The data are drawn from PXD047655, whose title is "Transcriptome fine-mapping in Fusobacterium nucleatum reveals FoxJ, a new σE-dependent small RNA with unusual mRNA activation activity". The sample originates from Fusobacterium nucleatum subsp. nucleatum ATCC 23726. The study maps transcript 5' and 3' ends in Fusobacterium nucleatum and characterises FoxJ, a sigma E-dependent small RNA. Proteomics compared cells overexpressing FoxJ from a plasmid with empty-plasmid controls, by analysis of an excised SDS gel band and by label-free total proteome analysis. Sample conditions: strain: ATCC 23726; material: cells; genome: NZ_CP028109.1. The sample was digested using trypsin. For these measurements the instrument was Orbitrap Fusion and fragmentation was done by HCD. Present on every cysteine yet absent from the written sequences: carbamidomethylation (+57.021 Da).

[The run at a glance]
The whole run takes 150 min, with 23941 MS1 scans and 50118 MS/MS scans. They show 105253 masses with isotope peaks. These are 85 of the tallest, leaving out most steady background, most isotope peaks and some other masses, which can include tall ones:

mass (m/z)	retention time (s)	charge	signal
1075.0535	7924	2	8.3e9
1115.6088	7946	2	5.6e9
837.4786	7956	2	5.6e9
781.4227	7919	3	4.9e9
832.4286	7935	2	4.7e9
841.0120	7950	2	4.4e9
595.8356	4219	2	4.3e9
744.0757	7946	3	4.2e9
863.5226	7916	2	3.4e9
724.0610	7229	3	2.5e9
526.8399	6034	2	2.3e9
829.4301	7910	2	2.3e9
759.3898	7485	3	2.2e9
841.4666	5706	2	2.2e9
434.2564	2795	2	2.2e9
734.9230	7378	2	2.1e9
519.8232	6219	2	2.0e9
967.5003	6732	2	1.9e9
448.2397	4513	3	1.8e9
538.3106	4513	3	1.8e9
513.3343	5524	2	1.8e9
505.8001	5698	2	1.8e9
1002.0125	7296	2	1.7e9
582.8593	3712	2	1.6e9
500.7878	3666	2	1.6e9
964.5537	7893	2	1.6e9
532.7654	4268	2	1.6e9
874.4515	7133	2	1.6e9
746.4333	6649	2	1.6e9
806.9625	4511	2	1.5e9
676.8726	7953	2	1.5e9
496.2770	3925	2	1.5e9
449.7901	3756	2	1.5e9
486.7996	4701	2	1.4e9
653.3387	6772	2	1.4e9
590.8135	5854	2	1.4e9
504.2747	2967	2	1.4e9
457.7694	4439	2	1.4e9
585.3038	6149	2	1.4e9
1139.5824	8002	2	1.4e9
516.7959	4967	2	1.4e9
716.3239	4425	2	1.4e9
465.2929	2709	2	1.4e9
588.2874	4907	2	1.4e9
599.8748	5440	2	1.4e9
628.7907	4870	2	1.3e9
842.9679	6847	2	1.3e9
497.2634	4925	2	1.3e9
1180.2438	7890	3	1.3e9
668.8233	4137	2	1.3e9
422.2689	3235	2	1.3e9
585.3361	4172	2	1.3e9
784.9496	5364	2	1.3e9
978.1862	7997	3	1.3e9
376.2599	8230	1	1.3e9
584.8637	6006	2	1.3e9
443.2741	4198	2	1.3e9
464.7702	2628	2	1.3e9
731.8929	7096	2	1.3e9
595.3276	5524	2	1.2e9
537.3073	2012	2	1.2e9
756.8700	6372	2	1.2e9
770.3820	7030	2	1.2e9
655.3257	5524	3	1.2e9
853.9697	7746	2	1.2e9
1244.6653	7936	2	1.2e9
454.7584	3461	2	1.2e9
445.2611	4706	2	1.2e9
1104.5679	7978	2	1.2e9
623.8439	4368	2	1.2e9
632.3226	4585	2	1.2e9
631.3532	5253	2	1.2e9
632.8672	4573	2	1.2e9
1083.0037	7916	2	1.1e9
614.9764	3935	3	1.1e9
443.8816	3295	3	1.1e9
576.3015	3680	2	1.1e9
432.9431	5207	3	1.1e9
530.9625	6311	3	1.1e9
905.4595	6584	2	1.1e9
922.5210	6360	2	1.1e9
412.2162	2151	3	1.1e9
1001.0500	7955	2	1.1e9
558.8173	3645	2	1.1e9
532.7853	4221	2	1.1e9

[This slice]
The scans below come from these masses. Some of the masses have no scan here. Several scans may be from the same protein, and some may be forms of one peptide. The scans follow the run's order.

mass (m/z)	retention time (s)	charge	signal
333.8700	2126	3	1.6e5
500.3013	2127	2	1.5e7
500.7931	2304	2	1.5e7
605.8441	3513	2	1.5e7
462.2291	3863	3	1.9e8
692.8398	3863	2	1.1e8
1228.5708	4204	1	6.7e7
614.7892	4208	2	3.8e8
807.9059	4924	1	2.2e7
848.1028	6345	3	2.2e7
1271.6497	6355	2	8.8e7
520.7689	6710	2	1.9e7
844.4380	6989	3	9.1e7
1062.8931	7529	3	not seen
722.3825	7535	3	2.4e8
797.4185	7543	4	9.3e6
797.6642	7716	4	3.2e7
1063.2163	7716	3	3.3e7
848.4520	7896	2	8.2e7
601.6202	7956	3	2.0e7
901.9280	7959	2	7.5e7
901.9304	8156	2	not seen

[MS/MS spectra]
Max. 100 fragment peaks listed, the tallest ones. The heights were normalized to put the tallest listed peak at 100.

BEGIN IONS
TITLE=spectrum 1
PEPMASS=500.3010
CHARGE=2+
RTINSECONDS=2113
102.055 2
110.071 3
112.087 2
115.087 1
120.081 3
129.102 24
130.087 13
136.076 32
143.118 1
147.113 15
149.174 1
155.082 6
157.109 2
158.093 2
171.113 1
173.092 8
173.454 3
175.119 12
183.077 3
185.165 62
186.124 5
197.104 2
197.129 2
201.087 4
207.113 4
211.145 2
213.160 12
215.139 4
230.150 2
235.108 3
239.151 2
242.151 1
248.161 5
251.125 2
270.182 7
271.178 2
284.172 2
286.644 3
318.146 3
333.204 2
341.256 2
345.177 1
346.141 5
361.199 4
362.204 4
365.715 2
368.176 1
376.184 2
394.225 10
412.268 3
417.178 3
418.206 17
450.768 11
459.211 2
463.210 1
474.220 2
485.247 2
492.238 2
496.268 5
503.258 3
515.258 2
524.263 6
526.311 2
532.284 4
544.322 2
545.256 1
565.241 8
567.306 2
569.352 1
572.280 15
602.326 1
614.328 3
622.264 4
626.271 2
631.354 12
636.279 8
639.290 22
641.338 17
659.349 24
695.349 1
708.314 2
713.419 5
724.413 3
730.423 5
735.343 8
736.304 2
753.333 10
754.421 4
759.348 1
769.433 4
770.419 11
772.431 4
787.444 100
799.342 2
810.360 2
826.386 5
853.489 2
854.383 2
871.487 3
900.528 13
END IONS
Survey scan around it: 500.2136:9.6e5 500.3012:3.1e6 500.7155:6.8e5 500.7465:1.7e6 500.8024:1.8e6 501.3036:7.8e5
What it could be:
- VIGVVRNDK (confidence 0.99)
Annotation: 147.113 y(1); 376.184 y(3); 532.284 y(4); 631.354 y(5); 730.423 y(6); 365.715 y(6)(2+); 787.444 y(7); 394.225 y(7)(2+); 900.528 y(8); 450.768 y(8)(2+); 213.160 b(2); 270.182 b(3); 853.489 b(8); 129.102 y(1)-H2O; 130.087 y(1)-NH3; 515.258 y(4)-NH3; 614.328 y(5)-NH3; 769.433 y(7)-H2O; 770.419 y(7)-NH3; 185.165 a(2); 143.118 int. IG-CO; 171.113 int. IG; 412.268 int. GVVR; 485.247 int. VRND; 112.087 immonium R-NH3
Likely interfering peptide: RGFYDNTK, 2+, precursor 500.75. Ions: 248.161 y(2); 361.199 b(3); 362.204 y(3); 524.263 b(4); 639.290 b(5); 753.333 b(6); 854.383 b(7)

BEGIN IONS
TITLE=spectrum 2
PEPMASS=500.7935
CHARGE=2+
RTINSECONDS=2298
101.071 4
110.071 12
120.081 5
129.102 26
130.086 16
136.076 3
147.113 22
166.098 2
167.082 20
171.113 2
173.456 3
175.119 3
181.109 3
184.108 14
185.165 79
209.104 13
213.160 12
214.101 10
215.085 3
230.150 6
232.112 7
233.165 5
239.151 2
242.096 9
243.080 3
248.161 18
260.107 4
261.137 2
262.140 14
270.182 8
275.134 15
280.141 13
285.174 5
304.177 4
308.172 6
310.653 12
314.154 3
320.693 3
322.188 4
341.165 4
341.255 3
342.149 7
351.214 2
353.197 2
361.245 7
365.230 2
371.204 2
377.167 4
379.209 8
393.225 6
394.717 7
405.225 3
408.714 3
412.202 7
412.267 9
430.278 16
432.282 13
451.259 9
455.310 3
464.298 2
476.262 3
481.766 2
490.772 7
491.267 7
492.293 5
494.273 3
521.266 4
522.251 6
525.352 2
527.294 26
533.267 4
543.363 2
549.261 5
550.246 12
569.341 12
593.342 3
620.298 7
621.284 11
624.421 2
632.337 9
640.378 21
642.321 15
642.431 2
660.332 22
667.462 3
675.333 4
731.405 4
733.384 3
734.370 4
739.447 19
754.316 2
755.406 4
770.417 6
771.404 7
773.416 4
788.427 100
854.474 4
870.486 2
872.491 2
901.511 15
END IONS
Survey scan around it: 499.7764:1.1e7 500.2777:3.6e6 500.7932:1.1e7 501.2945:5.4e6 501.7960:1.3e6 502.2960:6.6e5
Compared with scan 1, the neutral mass is about 0.99 Da heavier. Shared peaks include that scan's b(2), b(3) and y(1). Shifted by that mass: that scan's b(8) to 854.474, y(3) to 377.167, y(4) to 533.267, y(5) to 632.337, y(6) to 731.405.
What it could be:
- VIGVVRN(deam)DK (confidence 0.99)
Annotation: 147.113 y(1); 262.140 y(2); 377.167 y(3); 533.267 y(4); 632.337 y(5); 731.405 y(6); 788.427 y(7); 394.717 y(7)(2+); 901.511 y(8); 451.259 y(8)(2+); 213.160 b(2); 270.182 b(3); 624.421 b(6); 739.447 b(7); 854.474 b(8); 129.102 y(1)-H2O; 130.086 y(1)-NH3; 770.417 y(7)-H2O; 771.404 y(7)-NH3; 185.165 a(2); 371.204 int. VRN(deam); 412.267 int. GVVR

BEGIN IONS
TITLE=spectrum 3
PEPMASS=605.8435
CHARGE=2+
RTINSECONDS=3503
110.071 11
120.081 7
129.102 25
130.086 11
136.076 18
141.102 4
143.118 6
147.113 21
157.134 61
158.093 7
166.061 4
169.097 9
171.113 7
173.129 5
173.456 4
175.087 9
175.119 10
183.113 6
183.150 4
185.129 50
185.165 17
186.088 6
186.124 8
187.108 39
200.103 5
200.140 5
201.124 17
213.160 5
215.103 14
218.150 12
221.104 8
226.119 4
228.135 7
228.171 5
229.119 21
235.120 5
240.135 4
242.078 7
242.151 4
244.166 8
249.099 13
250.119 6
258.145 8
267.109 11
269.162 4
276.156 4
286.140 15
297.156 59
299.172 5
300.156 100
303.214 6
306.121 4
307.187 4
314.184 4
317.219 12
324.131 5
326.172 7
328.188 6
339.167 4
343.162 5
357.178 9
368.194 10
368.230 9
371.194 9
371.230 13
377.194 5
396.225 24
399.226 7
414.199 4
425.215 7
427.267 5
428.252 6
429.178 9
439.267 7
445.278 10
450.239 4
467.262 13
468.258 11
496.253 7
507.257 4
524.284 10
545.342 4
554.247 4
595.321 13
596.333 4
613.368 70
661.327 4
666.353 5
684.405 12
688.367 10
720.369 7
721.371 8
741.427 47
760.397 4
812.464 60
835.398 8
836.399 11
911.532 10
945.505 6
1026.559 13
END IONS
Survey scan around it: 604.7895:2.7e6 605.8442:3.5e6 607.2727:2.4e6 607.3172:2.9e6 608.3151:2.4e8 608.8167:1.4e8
What it could be:
- ALDVAGAPAQVAK (confidence 0.99)
Annotation: 147.113 y(1); 218.150 y(2); 317.219 y(3); 445.278 y(4); 613.368 y(6); 307.187 y(6)(2+); 684.405 y(7); 741.427 y(8); 812.464 y(9); 911.532 y(10); 1026.559 y(11); 185.129 b(2); 300.156 b(3); 399.226 b(4); 129.102 y(1)-H2O; 130.086 y(1)-NH3; 200.140 y(2)-H2O; 201.124 y(2)-NH3; 427.267 y(4)-H2O; 428.252 y(4)-NH3; 157.134 a(2); 371.230 a(4); 141.102 int. AP-CO; 143.118 int. VA-CO; 169.097 int. AP; 171.113 int. VA; 187.108 int. DV-CO; 200.103 int. AQ; 215.103 int. DV; 226.119 int. GAP; 228.135 int. QV; 229.119 int. LD; 240.135 int. APA; 286.140 int. DVA; 297.156 int. PAQ; 299.172 int. AQV; 328.188 int. LDV; 343.162 int. DVAG; 368.194 int. APAQ; 396.225 int. PAQV; 467.262 int. PAQVA

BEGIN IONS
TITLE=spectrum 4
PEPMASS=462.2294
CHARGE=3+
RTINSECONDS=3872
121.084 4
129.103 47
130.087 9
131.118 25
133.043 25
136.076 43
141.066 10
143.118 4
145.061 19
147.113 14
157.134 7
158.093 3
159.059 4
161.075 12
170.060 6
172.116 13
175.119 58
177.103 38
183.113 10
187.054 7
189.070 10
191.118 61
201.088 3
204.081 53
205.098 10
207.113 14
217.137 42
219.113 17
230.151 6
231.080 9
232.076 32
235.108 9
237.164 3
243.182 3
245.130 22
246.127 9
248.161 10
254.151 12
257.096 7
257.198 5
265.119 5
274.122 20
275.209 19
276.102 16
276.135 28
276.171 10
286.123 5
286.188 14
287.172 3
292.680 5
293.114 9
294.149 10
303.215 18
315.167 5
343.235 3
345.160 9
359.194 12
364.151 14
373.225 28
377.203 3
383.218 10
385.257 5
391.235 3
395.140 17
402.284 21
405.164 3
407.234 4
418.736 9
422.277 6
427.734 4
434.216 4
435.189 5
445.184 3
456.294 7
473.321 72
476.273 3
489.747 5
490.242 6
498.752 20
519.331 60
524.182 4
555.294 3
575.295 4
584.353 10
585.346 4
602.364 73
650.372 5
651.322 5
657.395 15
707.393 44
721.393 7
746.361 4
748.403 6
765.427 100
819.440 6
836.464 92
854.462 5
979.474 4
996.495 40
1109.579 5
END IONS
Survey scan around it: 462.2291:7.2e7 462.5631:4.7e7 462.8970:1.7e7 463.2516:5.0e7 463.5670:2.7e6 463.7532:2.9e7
What it could be:
- SGMLCAYEAVKR (confidence 0.99)
Annotation: 175.119 y(1); 303.215 y(2); 402.284 y(3); 473.321 y(4); 237.164 y(4)(2+); 602.364 y(5); 765.427 y(6); 383.218 y(6)(2+); 836.464 y(7); 418.736 y(7)(2+); 996.495 y(8); 498.752 y(8)(2+); 1109.579 y(9); 555.294 y(9)(2+); 145.061 b(2); 276.102 b(3); 158.093 y(1)-NH3; 286.188 y(2)-NH3; 385.257 y(3)-NH3; 456.294 y(4)-NH3; 584.353 y(5)-H2O; 292.680 y(5)-H2O(2+); 748.403 y(6)-NH3; 819.440 y(7)-NH3; 979.474 y(8)-NH3; 489.747 y(8)-H2O(2+); 490.242 y(8)-NH3(2+); 161.075 int. GM-CO; 189.070 int. GM; 201.088 int. EA; 204.081 int. CA-CO; 207.113 int. AY-CO; 232.076 int. CA; 235.108 int. AY; 246.127 int. LC-CO; 265.119 int. YE-CO; 274.122 int. LC; 293.114 int. YE; 345.160 int. LCA; 364.151 int. AYE; 395.140 int. CAY; 405.164 int. MLC; 435.189 int. AYEA; 524.182 int. CAYE; 133.043 immonium C(cam); 136.076 immonium Y

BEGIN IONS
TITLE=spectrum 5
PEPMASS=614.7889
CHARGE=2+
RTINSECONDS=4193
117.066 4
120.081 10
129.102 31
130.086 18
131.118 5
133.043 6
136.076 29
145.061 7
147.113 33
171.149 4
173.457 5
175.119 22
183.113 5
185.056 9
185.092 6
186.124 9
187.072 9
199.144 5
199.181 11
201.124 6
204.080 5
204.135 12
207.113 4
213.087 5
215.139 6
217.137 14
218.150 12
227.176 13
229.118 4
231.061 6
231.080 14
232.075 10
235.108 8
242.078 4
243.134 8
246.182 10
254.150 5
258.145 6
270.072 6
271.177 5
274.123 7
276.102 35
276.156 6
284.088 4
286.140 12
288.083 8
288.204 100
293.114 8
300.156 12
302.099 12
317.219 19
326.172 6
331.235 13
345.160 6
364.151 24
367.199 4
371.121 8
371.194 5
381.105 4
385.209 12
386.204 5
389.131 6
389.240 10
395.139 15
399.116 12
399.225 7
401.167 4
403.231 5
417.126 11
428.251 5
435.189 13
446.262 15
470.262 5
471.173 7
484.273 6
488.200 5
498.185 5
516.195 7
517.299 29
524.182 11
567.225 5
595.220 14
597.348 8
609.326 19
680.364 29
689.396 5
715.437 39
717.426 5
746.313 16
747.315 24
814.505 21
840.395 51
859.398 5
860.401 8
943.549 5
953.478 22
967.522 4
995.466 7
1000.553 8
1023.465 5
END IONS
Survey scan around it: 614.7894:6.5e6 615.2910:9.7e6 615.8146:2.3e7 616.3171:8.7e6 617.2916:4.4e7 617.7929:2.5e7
Relative to scan 4, the neutral mass is about 156.10 Da lighter. The peaks in common include that scan's b(2) and b(3). Moved by the same mass: scan 4's y(2) to 147.113 (y(1) here), y(3) to 246.182 (y(2) here), y(4) to 317.219 (y(3) here), y(5) to 446.262 (y(4) here), y(6) to 609.326 (y(5) here).
What it could be:
- SGMLCAYEAVK (confidence 0.99)
Annotation: 147.113 y(1); 246.182 y(2); 317.219 y(3); 446.262 y(4); 609.326 y(5); 680.364 y(6); 840.395 y(7); 953.478 y(8); 145.061 b(2); 276.102 b(3); 129.102 y(1)-H2O; 130.086 y(1)-NH3; 428.251 y(4)-H2O; 117.066 a(2); 300.156 int. EAV; 345.160 int. LCA; 364.151 int. AYE; 395.139 int. CAY; 435.189 int. AYEA; 524.182 int. CAYE; 133.043 immonium C(cam); 136.076 immonium Y

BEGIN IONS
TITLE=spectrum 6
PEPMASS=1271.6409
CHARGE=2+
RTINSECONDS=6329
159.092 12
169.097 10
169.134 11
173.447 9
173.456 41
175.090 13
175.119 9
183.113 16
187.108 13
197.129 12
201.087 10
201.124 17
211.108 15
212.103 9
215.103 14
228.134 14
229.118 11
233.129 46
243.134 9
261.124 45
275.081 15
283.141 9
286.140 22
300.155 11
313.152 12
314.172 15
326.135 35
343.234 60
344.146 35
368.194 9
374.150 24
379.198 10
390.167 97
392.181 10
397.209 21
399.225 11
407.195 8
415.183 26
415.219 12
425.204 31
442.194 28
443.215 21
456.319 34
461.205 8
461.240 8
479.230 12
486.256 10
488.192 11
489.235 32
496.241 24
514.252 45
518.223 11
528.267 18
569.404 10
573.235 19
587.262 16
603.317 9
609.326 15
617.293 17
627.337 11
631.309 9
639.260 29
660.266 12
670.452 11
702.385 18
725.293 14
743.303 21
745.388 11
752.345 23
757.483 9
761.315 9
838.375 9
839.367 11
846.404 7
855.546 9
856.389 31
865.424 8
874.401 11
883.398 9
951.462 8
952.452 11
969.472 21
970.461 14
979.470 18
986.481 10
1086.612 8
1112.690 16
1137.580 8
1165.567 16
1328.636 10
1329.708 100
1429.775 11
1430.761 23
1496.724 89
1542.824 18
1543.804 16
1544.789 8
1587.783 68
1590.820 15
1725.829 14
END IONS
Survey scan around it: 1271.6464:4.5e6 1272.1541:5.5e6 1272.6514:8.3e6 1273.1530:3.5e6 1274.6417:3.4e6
What it could be:
- EVDVAINCVNVPNTEMSTILPVK (confidence 0.90)
Annotation: 343.234 y(3); 456.319 y(4); 569.404 y(5); 670.452 y(6); 757.483 y(7); 1329.708 y(12); 1542.824 y(14); 229.118 b(2); 344.146 b(3); 443.215 b(4); 514.252 b(5); 627.337 b(6); 211.108 b(2)-H2O; 326.135 b(3)-H2O; 425.204 b(4)-H2O; 496.241 b(5)-H2O; 609.326 b(6)-H2O; 883.398 b(8)-H2O; 201.124 a(2); 415.219 a(4); 486.256 a(5); 286.140 int. DVA; 313.152 int. PNT; 314.172 int. VDV; 374.150 int. NCV; 399.225 int. DVAI; 442.194 int. PNTE; 488.192 int. NCVN; 573.235 int. PNTEM; 660.266 int. PNTEMS

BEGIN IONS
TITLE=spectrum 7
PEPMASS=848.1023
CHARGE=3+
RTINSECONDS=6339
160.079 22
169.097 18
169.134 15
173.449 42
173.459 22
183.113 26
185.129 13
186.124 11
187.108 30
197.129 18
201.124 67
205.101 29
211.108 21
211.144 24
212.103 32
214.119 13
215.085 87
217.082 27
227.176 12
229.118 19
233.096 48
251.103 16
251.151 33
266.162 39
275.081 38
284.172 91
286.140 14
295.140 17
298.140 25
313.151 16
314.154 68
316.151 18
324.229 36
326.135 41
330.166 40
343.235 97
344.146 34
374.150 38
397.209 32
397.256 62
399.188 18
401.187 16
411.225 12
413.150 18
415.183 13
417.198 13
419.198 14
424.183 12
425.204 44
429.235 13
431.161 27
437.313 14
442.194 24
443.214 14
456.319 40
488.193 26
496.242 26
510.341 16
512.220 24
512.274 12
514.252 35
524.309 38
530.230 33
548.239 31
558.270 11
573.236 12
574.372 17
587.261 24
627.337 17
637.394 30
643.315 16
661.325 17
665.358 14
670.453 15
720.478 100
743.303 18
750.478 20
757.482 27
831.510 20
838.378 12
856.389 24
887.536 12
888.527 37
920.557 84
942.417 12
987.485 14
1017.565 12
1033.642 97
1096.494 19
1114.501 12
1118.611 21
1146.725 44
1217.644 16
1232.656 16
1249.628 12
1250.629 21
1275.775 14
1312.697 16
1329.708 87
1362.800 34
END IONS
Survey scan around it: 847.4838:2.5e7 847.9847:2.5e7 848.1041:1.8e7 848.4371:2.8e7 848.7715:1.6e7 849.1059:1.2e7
Same neutral mass as scan 6, in a different charge state and at about the same time. The peaks in common include that scan's b(4), b(5), b(6), y(3), y(4), y(6), y(7) and y(12).
What it could be:
- EVDVAINCVNVPNTEMSTILPVK (confidence 0.99)
Annotation: 343.235 y(3); 456.319 y(4); 670.453 y(6); 757.482 y(7); 888.527 y(8); 1017.565 y(9); 1118.611 y(10); 1232.656 y(11); 1329.708 y(12); 665.358 y(12)(2+); 229.118 b(2); 344.146 b(3); 443.214 b(4); 514.252 b(5); 627.337 b(6); 211.108 b(2)-H2O; 326.135 b(3)-H2O; 425.204 b(4)-H2O; 496.242 b(5)-H2O; 201.124 a(2); 316.151 a(3); 286.140 int. DVA; 295.140 int. PNT-H2O; 313.151 int. PNT; 324.229 int. ILP; 374.150 int. NCV; 442.194 int. PNTE; 488.193 int. NCVN; 573.236 int. PNTEM
Likely interfering peptide: MTVSEIIAEPLIIHK, 2+, precursor 847.48. Ions: 233.096 b(2); 284.172 y(2); 397.256 y(3); 419.198 b(4); 510.341 y(4); 548.239 b(5); 661.325 b(6); 720.478 y(6); 920.557 y(8); 1033.642 y(9); 1146.725 y(10); 1275.775 y(11); 1362.800 y(12)

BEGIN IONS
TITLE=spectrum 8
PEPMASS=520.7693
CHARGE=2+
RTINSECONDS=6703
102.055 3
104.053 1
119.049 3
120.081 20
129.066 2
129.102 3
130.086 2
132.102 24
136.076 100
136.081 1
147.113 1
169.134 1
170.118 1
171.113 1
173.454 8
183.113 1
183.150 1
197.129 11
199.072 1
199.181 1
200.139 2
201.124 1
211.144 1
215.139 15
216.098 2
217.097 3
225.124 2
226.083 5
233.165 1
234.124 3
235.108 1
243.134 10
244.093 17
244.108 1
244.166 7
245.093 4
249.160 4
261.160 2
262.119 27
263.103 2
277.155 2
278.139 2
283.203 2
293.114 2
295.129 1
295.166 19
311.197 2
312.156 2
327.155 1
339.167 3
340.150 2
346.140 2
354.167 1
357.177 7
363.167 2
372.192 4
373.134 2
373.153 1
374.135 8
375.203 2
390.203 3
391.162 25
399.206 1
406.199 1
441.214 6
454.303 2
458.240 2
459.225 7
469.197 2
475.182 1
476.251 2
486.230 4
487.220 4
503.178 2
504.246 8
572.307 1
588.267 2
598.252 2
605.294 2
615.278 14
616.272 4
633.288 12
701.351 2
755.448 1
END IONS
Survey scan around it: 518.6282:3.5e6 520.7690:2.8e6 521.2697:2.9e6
What it could be:
- EIFNEIYL (confidence 0.50)
- EIFNELYL (confidence 0.50)
The I/L forms fit the peaks equally well.
Annotation, taking the likeliest candidate: 132.102 y(1); 295.166 y(2); 243.134 b(2); 390.203 b(3); 504.246 b(4); 633.288 b(5); 277.155 y(2)-H2O; 225.124 b(2)-H2O; 372.192 b(3)-H2O; 486.230 b(4)-H2O; 487.220 b(4)-NH3; 615.278 b(5)-H2O; 102.055 a(1); 215.139 a(2); 476.251 a(4); 605.294 a(5); 216.098 int. NE-CO; 226.083 int. NE-H2O; 233.165 int. IF-CO; 234.124 int. FN-CO; 244.093 int. NE; 261.160 int. IF; 262.119 int. FN; 339.167 int. NEI-H2O; 357.177 int. NEI; 373.153 int. FNE-H2O; 375.203 int. IFN; 391.162 int. FNE; 406.199 int. EIY; 120.081 immonium F; 136.076 immonium Y

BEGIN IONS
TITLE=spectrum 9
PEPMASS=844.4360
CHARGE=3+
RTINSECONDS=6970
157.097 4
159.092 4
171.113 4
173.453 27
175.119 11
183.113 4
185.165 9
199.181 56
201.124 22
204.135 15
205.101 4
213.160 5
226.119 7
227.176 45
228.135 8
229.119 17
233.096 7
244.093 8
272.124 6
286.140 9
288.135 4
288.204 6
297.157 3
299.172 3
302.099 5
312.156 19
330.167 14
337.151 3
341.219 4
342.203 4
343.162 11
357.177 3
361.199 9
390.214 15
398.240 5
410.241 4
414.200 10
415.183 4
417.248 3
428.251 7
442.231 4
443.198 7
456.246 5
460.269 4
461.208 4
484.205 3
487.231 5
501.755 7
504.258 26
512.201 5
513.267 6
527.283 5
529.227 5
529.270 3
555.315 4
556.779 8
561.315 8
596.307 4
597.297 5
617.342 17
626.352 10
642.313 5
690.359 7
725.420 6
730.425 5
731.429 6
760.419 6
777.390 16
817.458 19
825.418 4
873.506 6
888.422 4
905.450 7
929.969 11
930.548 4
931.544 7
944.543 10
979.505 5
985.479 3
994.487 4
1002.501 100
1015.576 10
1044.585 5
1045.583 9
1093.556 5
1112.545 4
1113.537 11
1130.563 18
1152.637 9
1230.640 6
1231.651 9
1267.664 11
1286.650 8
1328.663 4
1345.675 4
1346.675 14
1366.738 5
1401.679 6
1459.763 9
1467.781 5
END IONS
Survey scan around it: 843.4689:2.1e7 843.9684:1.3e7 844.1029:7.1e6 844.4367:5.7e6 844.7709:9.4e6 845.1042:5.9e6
What it could be:
- DITMIVGNGYTVDHAAITLEELR (confidence 0.99)
Annotation: 175.119 y(1); 288.204 y(2); 417.248 y(3); 760.419 y(6); 873.506 y(7); 944.543 y(8); 1015.576 y(9); 1152.637 y(10); 1267.664 y(11); 1366.738 y(12); 1467.781 y(13); 929.969 y(17)(2+); 979.505 y(18)(2+); 229.119 b(2); 330.167 b(3); 461.208 b(4); 428.251 y(7)-H2O(2+); 312.156 b(3)-H2O; 443.198 b(4)-H2O; 1113.537 b(21)-H2O(2+); 201.124 a(2)

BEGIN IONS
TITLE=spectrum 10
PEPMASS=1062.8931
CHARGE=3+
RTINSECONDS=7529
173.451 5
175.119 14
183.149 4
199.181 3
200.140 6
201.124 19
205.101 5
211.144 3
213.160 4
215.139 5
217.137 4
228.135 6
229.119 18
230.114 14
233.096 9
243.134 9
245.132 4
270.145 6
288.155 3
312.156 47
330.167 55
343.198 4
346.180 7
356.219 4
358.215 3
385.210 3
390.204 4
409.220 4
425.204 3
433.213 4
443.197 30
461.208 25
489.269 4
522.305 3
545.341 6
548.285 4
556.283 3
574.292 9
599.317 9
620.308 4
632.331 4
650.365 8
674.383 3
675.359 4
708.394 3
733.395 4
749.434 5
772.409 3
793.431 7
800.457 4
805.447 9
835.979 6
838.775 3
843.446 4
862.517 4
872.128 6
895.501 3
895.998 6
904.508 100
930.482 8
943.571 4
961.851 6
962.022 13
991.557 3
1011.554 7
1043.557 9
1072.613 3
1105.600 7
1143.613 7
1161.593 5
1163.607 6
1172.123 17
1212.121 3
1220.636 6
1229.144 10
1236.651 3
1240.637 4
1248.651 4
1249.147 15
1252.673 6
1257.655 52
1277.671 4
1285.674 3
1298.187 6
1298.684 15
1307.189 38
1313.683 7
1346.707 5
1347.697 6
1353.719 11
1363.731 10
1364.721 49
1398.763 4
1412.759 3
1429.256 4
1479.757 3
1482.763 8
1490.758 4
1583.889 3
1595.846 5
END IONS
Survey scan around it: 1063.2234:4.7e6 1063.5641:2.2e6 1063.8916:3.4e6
Relative to scan 9, the neutral mass is about 655.37 Da heavier. The peaks in common include scan 9's b(2), b(3), b(4) and y(1). Moved by the same mass, divided by the ion's charge: that scan's y(2) to 943.571 (y(8) here), y(3) to 1072.613 (y(9) here), y(17)(2+) to 1257.655 (y(23)(2+) here), y(18)(2+) to 1307.189 (y(24)(2+) here).
What it could be:
- DITMIVGNGYTVDHAAITLEELRESAVLR (confidence 0.99)
Annotation: 175.119 y(1); 545.341 y(5); 674.383 y(6); 943.571 y(8); 1072.613 y(9); 708.394 y(12)(2+); 800.457 y(14)(2+); 835.979 y(15)(2+); 904.508 y(16)(2+); 962.022 y(17)(2+); 1011.554 y(18)(2+); 1143.613 y(20)(2+); 1172.123 y(21)(2+); 1229.144 y(22)(2+); 1257.655 y(23)(2+); 1307.189 y(24)(2+); 1363.731 y(25)(2+); 1429.256 y(26)(2+); 229.119 b(2); 330.167 b(3); 461.208 b(4); 574.292 b(5); 1398.763 y(12)-NH3; 895.501 y(16)-H2O(2+); 895.998 y(16)-NH3(2+); 1163.607 y(21)-NH3(2+); 1220.636 y(22)-NH3(2+); 1248.651 y(23)-H2O(2+); 1249.147 y(23)-NH3(2+); 1298.187 y(24)-H2O(2+); 1298.684 y(24)-NH3(2+); 312.156 b(3)-H2O; 443.197 b(4)-H2O; 556.283 b(5)-H2O; 201.124 a(2); 433.213 a(4); 205.101 int. TM-CO; 213.160 int. IV; 215.139 int. IT; 217.137 int. MI-CO; 233.096 int. TM; 243.134 int. LE; 245.132 int. MI; 346.180 int. ITM

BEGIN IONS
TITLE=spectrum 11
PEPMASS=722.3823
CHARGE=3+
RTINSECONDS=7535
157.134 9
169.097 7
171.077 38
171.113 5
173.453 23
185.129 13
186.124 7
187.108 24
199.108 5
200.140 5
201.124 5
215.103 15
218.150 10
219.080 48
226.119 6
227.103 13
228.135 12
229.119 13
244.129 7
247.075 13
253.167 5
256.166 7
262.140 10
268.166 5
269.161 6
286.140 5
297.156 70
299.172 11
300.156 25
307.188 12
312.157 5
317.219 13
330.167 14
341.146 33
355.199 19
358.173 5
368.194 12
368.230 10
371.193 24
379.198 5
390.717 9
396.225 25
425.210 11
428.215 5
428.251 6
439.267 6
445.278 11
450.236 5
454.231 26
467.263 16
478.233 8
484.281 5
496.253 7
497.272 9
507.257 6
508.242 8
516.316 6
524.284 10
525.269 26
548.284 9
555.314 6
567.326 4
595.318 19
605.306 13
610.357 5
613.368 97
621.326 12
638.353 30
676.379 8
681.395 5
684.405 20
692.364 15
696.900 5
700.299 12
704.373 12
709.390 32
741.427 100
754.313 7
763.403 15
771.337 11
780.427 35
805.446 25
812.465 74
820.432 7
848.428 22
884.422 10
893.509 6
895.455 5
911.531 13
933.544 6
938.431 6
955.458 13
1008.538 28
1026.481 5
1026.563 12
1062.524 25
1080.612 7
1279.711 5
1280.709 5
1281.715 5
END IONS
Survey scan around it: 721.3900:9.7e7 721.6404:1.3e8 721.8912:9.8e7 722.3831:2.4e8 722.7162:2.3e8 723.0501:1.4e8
Compared with scan 3, the neutral mass is about 954.45 Da heavier. Shared peaks include scan 3's y(4), y(6), y(6)(2+), y(7), y(8), y(9), y(10) and y(11).
What it could be:
- DMPENLALAALDVAGAPAQVAK (confidence 0.99)
Annotation: 218.150 y(2); 317.219 y(3); 445.278 y(4); 516.316 y(5); 613.368 y(6); 307.188 y(6)(2+); 684.405 y(7); 741.427 y(8); 812.465 y(9); 911.531 y(10); 1026.563 y(11); 1281.715 y(14); 247.075 b(2); 700.299 b(6); 771.337 b(7); 884.422 b(8); 955.458 b(9); 200.140 y(2)-H2O; 201.124 y(2)-NH3; 428.251 y(4)-NH3; 754.313 b(7)-NH3; 938.431 b(9)-NH3; 219.080 a(2); 226.119 int. GAP; 228.135 int. VAG; 256.166 int. ALA; 286.140 int. DVA; 297.156 int. PAQ; 299.172 int. NLA; 300.156 int. ALD; 341.146 int. PEN; 368.194 int. APAQ; 371.193 int. AALD; 396.225 int. PAQV; 428.215 int. ENLA; 454.231 int. PENL; 467.263 int. PAQVA; 525.269 int. PENLA; 638.353 int. PENLAL
Likely interfering peptide: LRYDGVSGVDVLTDLAQFKPLGIYDK, 4+, precursor 721.39. Ions: 262.140 y(2); 548.284 b(4); 605.306 b(5); 704.373 b(6); 805.446 y(7); 848.428 b(8); 933.544 y(8); 1062.524 b(10); 1080.612 y(9); 1279.711 y(11)

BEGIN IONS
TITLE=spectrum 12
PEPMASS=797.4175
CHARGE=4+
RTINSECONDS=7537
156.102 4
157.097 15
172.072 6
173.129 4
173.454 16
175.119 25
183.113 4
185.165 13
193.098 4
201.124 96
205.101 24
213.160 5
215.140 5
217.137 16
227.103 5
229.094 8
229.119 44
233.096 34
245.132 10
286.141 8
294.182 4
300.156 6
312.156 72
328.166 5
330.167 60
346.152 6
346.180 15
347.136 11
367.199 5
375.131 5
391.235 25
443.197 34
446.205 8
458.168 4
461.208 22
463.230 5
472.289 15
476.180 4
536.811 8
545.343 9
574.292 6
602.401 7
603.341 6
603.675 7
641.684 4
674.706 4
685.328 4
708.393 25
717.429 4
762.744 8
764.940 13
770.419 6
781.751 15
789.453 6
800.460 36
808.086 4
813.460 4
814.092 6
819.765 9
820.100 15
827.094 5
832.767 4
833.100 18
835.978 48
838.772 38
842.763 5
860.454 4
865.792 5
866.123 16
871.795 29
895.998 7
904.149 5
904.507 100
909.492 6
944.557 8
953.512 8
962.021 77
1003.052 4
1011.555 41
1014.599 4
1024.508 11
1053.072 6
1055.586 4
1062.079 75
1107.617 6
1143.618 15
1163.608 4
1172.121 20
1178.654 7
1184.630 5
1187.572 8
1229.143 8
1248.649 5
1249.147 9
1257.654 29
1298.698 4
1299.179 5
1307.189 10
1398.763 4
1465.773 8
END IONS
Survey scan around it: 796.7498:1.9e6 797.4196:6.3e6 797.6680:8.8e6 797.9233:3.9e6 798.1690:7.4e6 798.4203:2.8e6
The same neutral mass as scan 10, in a different charge state and at about the same time. The peaks in common include scan 10's y(16)(2+), y(17)(2+), y(18)(2+), y(20)(2+), y(21)(2+), y(22)(2+), y(23)(2+) and y(24)(2+).
What it could be:
- DITMIVGNGYTVDHAAITLEELRESAVLR (confidence 0.99)
Annotation: 175.119 y(1); 545.343 y(5); 472.289 y(8)(2+); 536.811 y(9)(2+); 708.393 y(12)(2+); 764.940 y(13)(2+); 800.460 y(14)(2+); 835.978 y(15)(2+); 904.507 y(16)(2+); 603.341 y(16)(3+); 962.021 y(17)(2+); 641.684 y(17)(3+); 1011.555 y(18)(2+); 674.706 y(18)(3+); 1062.079 y(19)(2+); 1143.618 y(20)(2+); 762.744 y(20)(3+); 1172.121 y(21)(2+); 781.751 y(21)(3+); 1229.143 y(22)(2+); 819.765 y(22)(3+); 1257.654 y(23)(2+); 838.772 y(23)(3+); 1307.189 y(24)(2+); 871.795 y(24)(3+); 909.492 y(25)(3+); 229.119 b(2); 330.167 b(3); 461.208 b(4); 574.292 b(5); 813.460 y(7)-NH3; 1055.586 y(9)-NH3; 1184.630 y(10)-NH3; 1398.763 y(12)-NH3; 895.998 y(16)-NH3(2+); 953.512 y(17)-NH3(2+); 1053.072 y(19)-H2O(2+); 1163.608 y(21)-NH3(2+); 1249.147 y(23)-NH3(2+); 312.156 b(3)-H2O; 443.197 b(4)-H2O; 201.124 a(2); 157.097 int. VG; 172.072 int. GN; 185.165 int. IV-CO; 205.101 int. TM-CO; 213.160 int. IV; 215.140 int. IT; 217.137 int. MI-CO; 229.094 int. GNG; 233.096 int. TM; 245.132 int. MI; 346.180 int. ITM; 603.675 y(16)(3+) 13C; 820.100 y(22)(3+) 13C

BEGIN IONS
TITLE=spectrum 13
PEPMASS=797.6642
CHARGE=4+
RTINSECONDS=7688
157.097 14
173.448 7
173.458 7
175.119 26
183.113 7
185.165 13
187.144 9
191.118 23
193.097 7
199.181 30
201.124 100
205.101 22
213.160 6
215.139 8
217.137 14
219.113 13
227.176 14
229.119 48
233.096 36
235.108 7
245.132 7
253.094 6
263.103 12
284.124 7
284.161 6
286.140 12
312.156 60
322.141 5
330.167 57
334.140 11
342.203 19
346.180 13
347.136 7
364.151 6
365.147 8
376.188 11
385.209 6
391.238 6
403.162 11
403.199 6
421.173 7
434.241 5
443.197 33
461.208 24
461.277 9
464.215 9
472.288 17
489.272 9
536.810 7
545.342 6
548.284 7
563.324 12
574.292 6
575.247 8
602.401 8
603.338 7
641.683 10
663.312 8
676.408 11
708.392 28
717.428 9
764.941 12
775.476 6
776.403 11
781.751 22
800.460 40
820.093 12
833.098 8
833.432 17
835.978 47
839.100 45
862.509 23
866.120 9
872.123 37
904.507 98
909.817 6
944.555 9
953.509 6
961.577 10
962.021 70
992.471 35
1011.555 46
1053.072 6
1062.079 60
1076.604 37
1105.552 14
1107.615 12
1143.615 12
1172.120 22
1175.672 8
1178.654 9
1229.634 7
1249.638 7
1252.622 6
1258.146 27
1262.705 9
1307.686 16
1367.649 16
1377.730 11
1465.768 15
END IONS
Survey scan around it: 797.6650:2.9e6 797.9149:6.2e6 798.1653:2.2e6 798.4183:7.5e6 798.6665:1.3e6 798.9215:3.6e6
Against scan 10, the neutral mass is about 0.97 Da heavier. Recurring here: that scan's y(12)(2+), y(14)(2+), y(15)(2+), y(16)(2+), y(17)(2+), y(18)(2+), y(20)(2+) and y(21)(2+). Shifted by that mass, divided by the ion's charge: that scan's y(22)(2+) to 1229.634, y(23)(2+) to 1258.146, y(24)(2+) to 1307.686.
What it could be:
- DITMIVGN(deam)GYTVDHAAITLEELRESAVLR (confidence 0.98)
Annotation: 175.119 y(1); 545.342 y(5); 472.288 y(8)(2+); 536.810 y(9)(2+); 708.392 y(12)(2+); 764.941 y(13)(2+); 800.460 y(14)(2+); 835.978 y(15)(2+); 904.507 y(16)(2+); 603.338 y(16)(3+); 962.021 y(17)(2+); 641.683 y(17)(3+); 1011.555 y(18)(2+); 1062.079 y(19)(2+); 1143.615 y(20)(2+); 1172.120 y(21)(2+); 781.751 y(21)(3+); 1229.634 y(22)(2+); 820.093 y(22)(3+); 1258.146 y(23)(2+); 839.100 y(23)(3+); 1307.686 y(24)(2+); 872.123 y(24)(3+); 909.817 y(25)(3+); 229.119 b(2); 330.167 b(3); 461.208 b(4); 574.292 b(5); 1053.072 y(19)-H2O(2+); 1249.638 y(23)-NH3(2+); 312.156 b(3)-H2O; 443.197 b(4)-H2O; 201.124 a(2); 157.097 int. VG; 185.165 int. IV-CO; 187.144 int. IT-CO; 205.101 int. TM-CO; 213.160 int. IV; 215.139 int. IT; 217.137 int. MI-CO; 233.096 int. TM; 245.132 int. MI; 253.094 int. DH; 322.141 int. GYT; 346.180 int. ITM; 385.209 int. IVGN(deam)

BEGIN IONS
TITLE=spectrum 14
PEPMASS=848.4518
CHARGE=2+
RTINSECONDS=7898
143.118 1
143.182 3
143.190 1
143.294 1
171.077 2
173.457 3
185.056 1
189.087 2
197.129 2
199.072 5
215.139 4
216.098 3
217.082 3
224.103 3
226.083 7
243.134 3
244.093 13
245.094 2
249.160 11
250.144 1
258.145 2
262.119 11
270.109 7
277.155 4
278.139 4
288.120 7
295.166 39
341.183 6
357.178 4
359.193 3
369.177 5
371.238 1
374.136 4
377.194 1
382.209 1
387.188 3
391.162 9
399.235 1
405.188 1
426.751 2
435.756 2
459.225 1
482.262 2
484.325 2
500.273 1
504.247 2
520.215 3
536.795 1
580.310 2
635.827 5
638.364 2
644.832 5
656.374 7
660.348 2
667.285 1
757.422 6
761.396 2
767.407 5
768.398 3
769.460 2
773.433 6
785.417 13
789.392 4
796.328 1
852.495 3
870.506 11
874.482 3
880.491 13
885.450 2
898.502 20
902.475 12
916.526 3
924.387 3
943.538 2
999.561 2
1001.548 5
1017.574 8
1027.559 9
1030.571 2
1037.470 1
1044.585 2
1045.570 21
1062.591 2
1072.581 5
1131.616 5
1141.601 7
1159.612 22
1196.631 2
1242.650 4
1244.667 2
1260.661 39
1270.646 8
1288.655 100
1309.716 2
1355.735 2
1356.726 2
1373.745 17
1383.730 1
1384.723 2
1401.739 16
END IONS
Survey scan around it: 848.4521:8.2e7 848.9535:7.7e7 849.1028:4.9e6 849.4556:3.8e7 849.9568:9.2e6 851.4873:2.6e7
What it could be:
- ESAVLREIFNEIYL (confidence 0.99)
Annotation: 295.166 y(2); 1196.631 y(9); 1309.716 y(10); 217.082 b(2); 288.120 b(3); 387.188 b(4); 500.273 b(5); 656.374 b(6); 785.417 b(7); 898.502 b(8); 1045.570 b(9); 1159.612 b(10); 580.310 b(10)(2+); 1288.655 b(11); 644.832 b(11)(2+); 1401.739 b(12); 277.155 y(2)-H2O; 199.072 b(2)-H2O; 270.109 b(3)-H2O; 369.177 b(4)-H2O; 482.262 b(5)-H2O; 638.364 b(6)-H2O; 767.407 b(7)-H2O; 768.398 b(7)-NH3; 880.491 b(8)-H2O; 1027.559 b(9)-H2O; 1141.601 b(10)-H2O; 1270.646 b(11)-H2O; 635.827 b(11)-H2O(2+); 1383.730 b(12)-H2O; 1384.723 b(12)-NH3; 189.087 a(2); 359.193 a(4); 757.422 a(7); 870.506 a(8); 1017.574 a(9); 1131.616 a(10); 1260.661 a(11); 1373.745 a(12); 215.139 int. EI-CO; 216.098 int. NE-CO; 226.083 int. NE-H2O; 243.134 int. EI; 244.093 int. NE; 258.145 int. SAV; 262.119 int. FN; 357.178 int. NEI; 391.162 int. FNE; 399.235 int. LRE; 504.247 int. EIFN; 245.094 int. NE 13C

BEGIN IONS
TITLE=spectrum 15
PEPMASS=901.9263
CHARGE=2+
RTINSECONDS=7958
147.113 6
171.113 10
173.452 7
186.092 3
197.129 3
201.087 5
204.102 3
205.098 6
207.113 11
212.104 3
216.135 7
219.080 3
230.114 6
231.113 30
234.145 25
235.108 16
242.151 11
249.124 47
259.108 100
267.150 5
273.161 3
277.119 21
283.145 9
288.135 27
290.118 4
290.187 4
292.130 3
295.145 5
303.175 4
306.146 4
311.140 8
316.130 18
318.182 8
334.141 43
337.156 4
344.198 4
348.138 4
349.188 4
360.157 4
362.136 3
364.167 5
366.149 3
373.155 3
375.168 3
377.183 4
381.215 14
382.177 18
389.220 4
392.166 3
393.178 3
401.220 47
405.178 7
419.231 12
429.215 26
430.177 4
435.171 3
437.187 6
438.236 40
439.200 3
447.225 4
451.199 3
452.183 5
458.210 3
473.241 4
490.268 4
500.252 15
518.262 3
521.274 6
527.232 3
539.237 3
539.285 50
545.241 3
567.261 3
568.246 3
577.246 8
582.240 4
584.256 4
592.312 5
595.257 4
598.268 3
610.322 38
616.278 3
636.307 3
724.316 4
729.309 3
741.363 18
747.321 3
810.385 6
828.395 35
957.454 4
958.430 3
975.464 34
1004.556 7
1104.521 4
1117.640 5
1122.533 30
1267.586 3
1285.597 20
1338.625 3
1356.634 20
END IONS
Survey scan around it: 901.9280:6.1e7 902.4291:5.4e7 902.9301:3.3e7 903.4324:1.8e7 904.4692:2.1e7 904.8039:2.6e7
What it could be:
- EFGIAYFFSMATGFSK (confidence 0.99)
Annotation: 147.113 y(1); 234.145 y(2); 381.215 y(3); 438.236 y(4); 539.285 y(5); 610.322 y(6); 741.363 y(7); 1122.533 y(10); 1285.597 y(11); 1356.634 y(12); 277.119 b(2); 334.141 b(3); 447.225 b(4); 518.262 b(5); 828.395 b(7); 975.464 b(8); 216.135 y(2)-H2O; 521.274 y(5)-H2O; 592.312 y(6)-H2O; 958.430 y(9)-NH3; 1104.521 y(10)-H2O; 1267.586 y(11)-H2O; 1338.625 y(12)-H2O; 259.108 b(2)-H2O; 316.130 b(3)-H2O; 429.215 b(4)-H2O; 500.252 b(5)-H2O; 810.385 b(7)-H2O; 957.454 b(8)-H2O; 249.124 a(2); 306.146 a(3); 419.231 a(4); 490.268 a(5); 171.113 int. GI; 205.098 int. FG; 207.113 int. AY-CO; 212.104 int. ATG-H2O; 219.080 int. SM; 230.114 int. ATG; 235.108 int. AY; 242.151 int. GIA; 267.150 int. FF-CO; 283.145 int. YF-CO; 290.118 int. SMA; 292.130 int. GFS; 295.145 int. FF; 311.140 int. YF; 318.182 int. FGI; 348.138 int. FSM-H2O; 366.149 int. FSM; 377.183 int. ATGF; 382.177 int. AYF; 389.220 int. FGIA; 393.178 int. TGFS; 437.187 int. FSMA; 458.210 int. YFF; 545.241 int. YFFS

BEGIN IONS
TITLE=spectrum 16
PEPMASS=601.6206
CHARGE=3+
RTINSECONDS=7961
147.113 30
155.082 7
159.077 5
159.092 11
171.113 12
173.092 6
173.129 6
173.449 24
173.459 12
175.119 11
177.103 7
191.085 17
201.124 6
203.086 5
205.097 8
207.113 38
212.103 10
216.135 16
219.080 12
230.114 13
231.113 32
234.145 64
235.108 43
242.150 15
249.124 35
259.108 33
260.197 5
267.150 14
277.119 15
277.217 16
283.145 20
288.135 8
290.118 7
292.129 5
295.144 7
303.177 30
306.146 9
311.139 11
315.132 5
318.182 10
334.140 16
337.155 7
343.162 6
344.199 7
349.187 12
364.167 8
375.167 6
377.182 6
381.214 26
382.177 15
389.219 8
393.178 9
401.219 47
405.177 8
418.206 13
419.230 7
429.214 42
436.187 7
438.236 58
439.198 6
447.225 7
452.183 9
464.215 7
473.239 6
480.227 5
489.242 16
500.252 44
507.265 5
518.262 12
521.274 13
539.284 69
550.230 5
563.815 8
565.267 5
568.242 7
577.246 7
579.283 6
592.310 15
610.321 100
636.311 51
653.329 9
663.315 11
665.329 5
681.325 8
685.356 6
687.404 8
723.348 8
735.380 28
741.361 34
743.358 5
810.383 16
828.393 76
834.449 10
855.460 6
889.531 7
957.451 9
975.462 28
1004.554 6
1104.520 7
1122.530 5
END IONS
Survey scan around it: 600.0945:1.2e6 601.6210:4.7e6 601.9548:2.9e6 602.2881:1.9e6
The same neutral mass as scan 15, in a different charge state and at about the same time. The peaks in common include that scan's y(1), y(2), y(3), y(4), y(5), y(6), y(7) and y(10).
What it could be:
- EFGIAYFFSMATGFSK (confidence 0.99)
Annotation: 147.113 y(1); 234.145 y(2); 381.214 y(3); 438.236 y(4); 539.284 y(5); 610.321 y(6); 741.361 y(7); 1122.530 y(10); 277.119 b(2); 334.140 b(3); 447.225 b(4); 518.262 b(5); 681.325 b(6); 828.393 b(7); 975.462 b(8); 216.135 y(2)-H2O; 521.274 y(5)-H2O; 592.310 y(6)-H2O; 723.348 y(7)-H2O; 1104.520 y(10)-H2O; 259.108 b(2)-H2O; 429.214 b(4)-H2O; 500.252 b(5)-H2O; 663.315 b(6)-H2O; 810.383 b(7)-H2O; 957.451 b(8)-H2O; 249.124 a(2); 306.146 a(3); 419.230 a(4); 653.329 a(6); 155.082 int. AT-H2O; 159.077 int. TG; 171.113 int. GI; 173.092 int. AT; 177.103 int. FG-CO; 191.085 int. SM-CO; 203.086 int. MA; 205.097 int. FG; 207.113 int. AY-CO; 219.080 int. SM; 235.108 int. AY; 242.150 int. GIA; 267.150 int. FF-CO; 283.145 int. YF-CO; 290.118 int. SMA; 292.129 int. GFS; 295.144 int. FF; 311.139 int. YF; 318.182 int. FGI; 377.182 int. ATGF; 382.177 int. AYF; 389.219 int. FGIA; 393.178 int. TGFS
Likely interfering peptide: TQLNDIIGLVVFADAGR, 3+, precursor 601.33. Ions: 175.119 y(1); 230.114 b(2); 303.177 y(3); 418.206 y(4); 489.242 y(5); 636.311 y(6); 685.356 b(6); 735.380 y(7); 834.449 y(8); 855.460 b(8); 1004.554 y(10)

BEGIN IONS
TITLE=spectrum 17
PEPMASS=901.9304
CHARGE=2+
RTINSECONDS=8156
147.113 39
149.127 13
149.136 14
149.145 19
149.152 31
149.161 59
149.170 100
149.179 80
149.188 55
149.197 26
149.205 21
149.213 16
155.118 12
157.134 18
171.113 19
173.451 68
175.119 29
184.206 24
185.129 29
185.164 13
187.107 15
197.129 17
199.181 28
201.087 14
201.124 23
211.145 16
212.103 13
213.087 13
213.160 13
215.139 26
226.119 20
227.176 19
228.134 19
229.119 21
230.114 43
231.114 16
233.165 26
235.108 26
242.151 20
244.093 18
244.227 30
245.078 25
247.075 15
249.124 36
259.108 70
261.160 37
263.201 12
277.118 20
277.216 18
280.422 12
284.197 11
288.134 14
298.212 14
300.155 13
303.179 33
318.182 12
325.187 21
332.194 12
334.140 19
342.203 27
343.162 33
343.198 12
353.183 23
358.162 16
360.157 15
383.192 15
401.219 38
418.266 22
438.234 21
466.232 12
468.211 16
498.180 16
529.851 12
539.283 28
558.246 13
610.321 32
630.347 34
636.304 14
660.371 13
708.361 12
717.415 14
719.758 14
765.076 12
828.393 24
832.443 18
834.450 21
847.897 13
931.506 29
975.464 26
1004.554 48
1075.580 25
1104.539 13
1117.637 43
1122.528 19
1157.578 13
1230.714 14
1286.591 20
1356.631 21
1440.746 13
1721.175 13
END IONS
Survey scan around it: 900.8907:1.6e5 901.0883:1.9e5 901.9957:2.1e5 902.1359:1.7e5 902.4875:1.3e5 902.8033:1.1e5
Same neutral mass as scan 16, at another charge, but 3 min later. The peaks in common include that scan's b(3), b(7), b(8), y(1), y(4), y(5), y(6) and y(10).
What it could be:
- EFGIAYFFSMATGFSK (confidence 0.99)
Annotation: 147.113 y(1); 438.234 y(4); 539.283 y(5); 610.321 y(6); 1122.528 y(10); 1356.631 y(12); 277.118 b(2); 334.140 b(3); 828.393 b(7); 975.464 b(8); 259.108 b(2)-H2O; 249.124 a(2)

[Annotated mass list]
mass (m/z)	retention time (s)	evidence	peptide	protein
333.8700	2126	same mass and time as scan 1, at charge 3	VIGVVRNDK	kdd
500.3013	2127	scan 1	VIGVVRNDK	kdd
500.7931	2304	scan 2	VIGVVRN(deam)DK	kdd
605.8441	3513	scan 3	ALDVAGAPAQVAK	kdd
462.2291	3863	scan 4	SGMLCAYEAVKR	kdd
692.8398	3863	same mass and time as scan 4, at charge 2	SGMLCAYEAVKR	kdd
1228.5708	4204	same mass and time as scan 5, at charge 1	SGMLCAYEAVK	kdd
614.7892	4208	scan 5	SGMLCAYEAVK	kdd
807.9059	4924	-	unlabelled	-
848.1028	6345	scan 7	EVDVAINCVNVPNTEMSTILPVK	kdd
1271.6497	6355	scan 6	EVDVAINCVNVPNTEMSTILPVK	kdd
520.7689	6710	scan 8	EIFNEIYL (I or L uncertain)	kdd
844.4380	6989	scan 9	DITMIVGNGYTVDHAAITLEELR	kdd
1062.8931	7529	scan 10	DITMIVGNGYTVDHAAITLEELRESAVLR	kdd
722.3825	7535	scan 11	DMPENLALAALDVAGAPAQVAK	kdd
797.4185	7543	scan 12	DITMIVGNGYTVDHAAITLEELRESAVLR	kdd
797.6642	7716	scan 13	DITMIVGN(deam)GYTVDHAAITLEELRESAVLR	kdd
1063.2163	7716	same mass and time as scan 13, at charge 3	DITMIVGN(deam)GYTVDHAAITLEELRESAVLR	kdd
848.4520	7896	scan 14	ESAVLREIFNEIYL	kdd
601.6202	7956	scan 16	EFGIAYFFSMATGFSK	kdd
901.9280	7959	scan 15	EFGIAYFFSMATGFSK	kdd
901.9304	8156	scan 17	EFGIAYFFSMATGFSK	kdd

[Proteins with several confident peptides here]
- Scans 1, 2, 3, 4, 5, 6, 7, 8, 9, 10, 11, 12, 13, 14, 15, 16 and 17: 11 peptides of L-erythro-3,5-diaminohexanoate dehydrogenase (kdd, Q8RHX3). These scans cover residues 159-180, 197-208, 215-223, 260-298 and 309-345 of its 345 residues.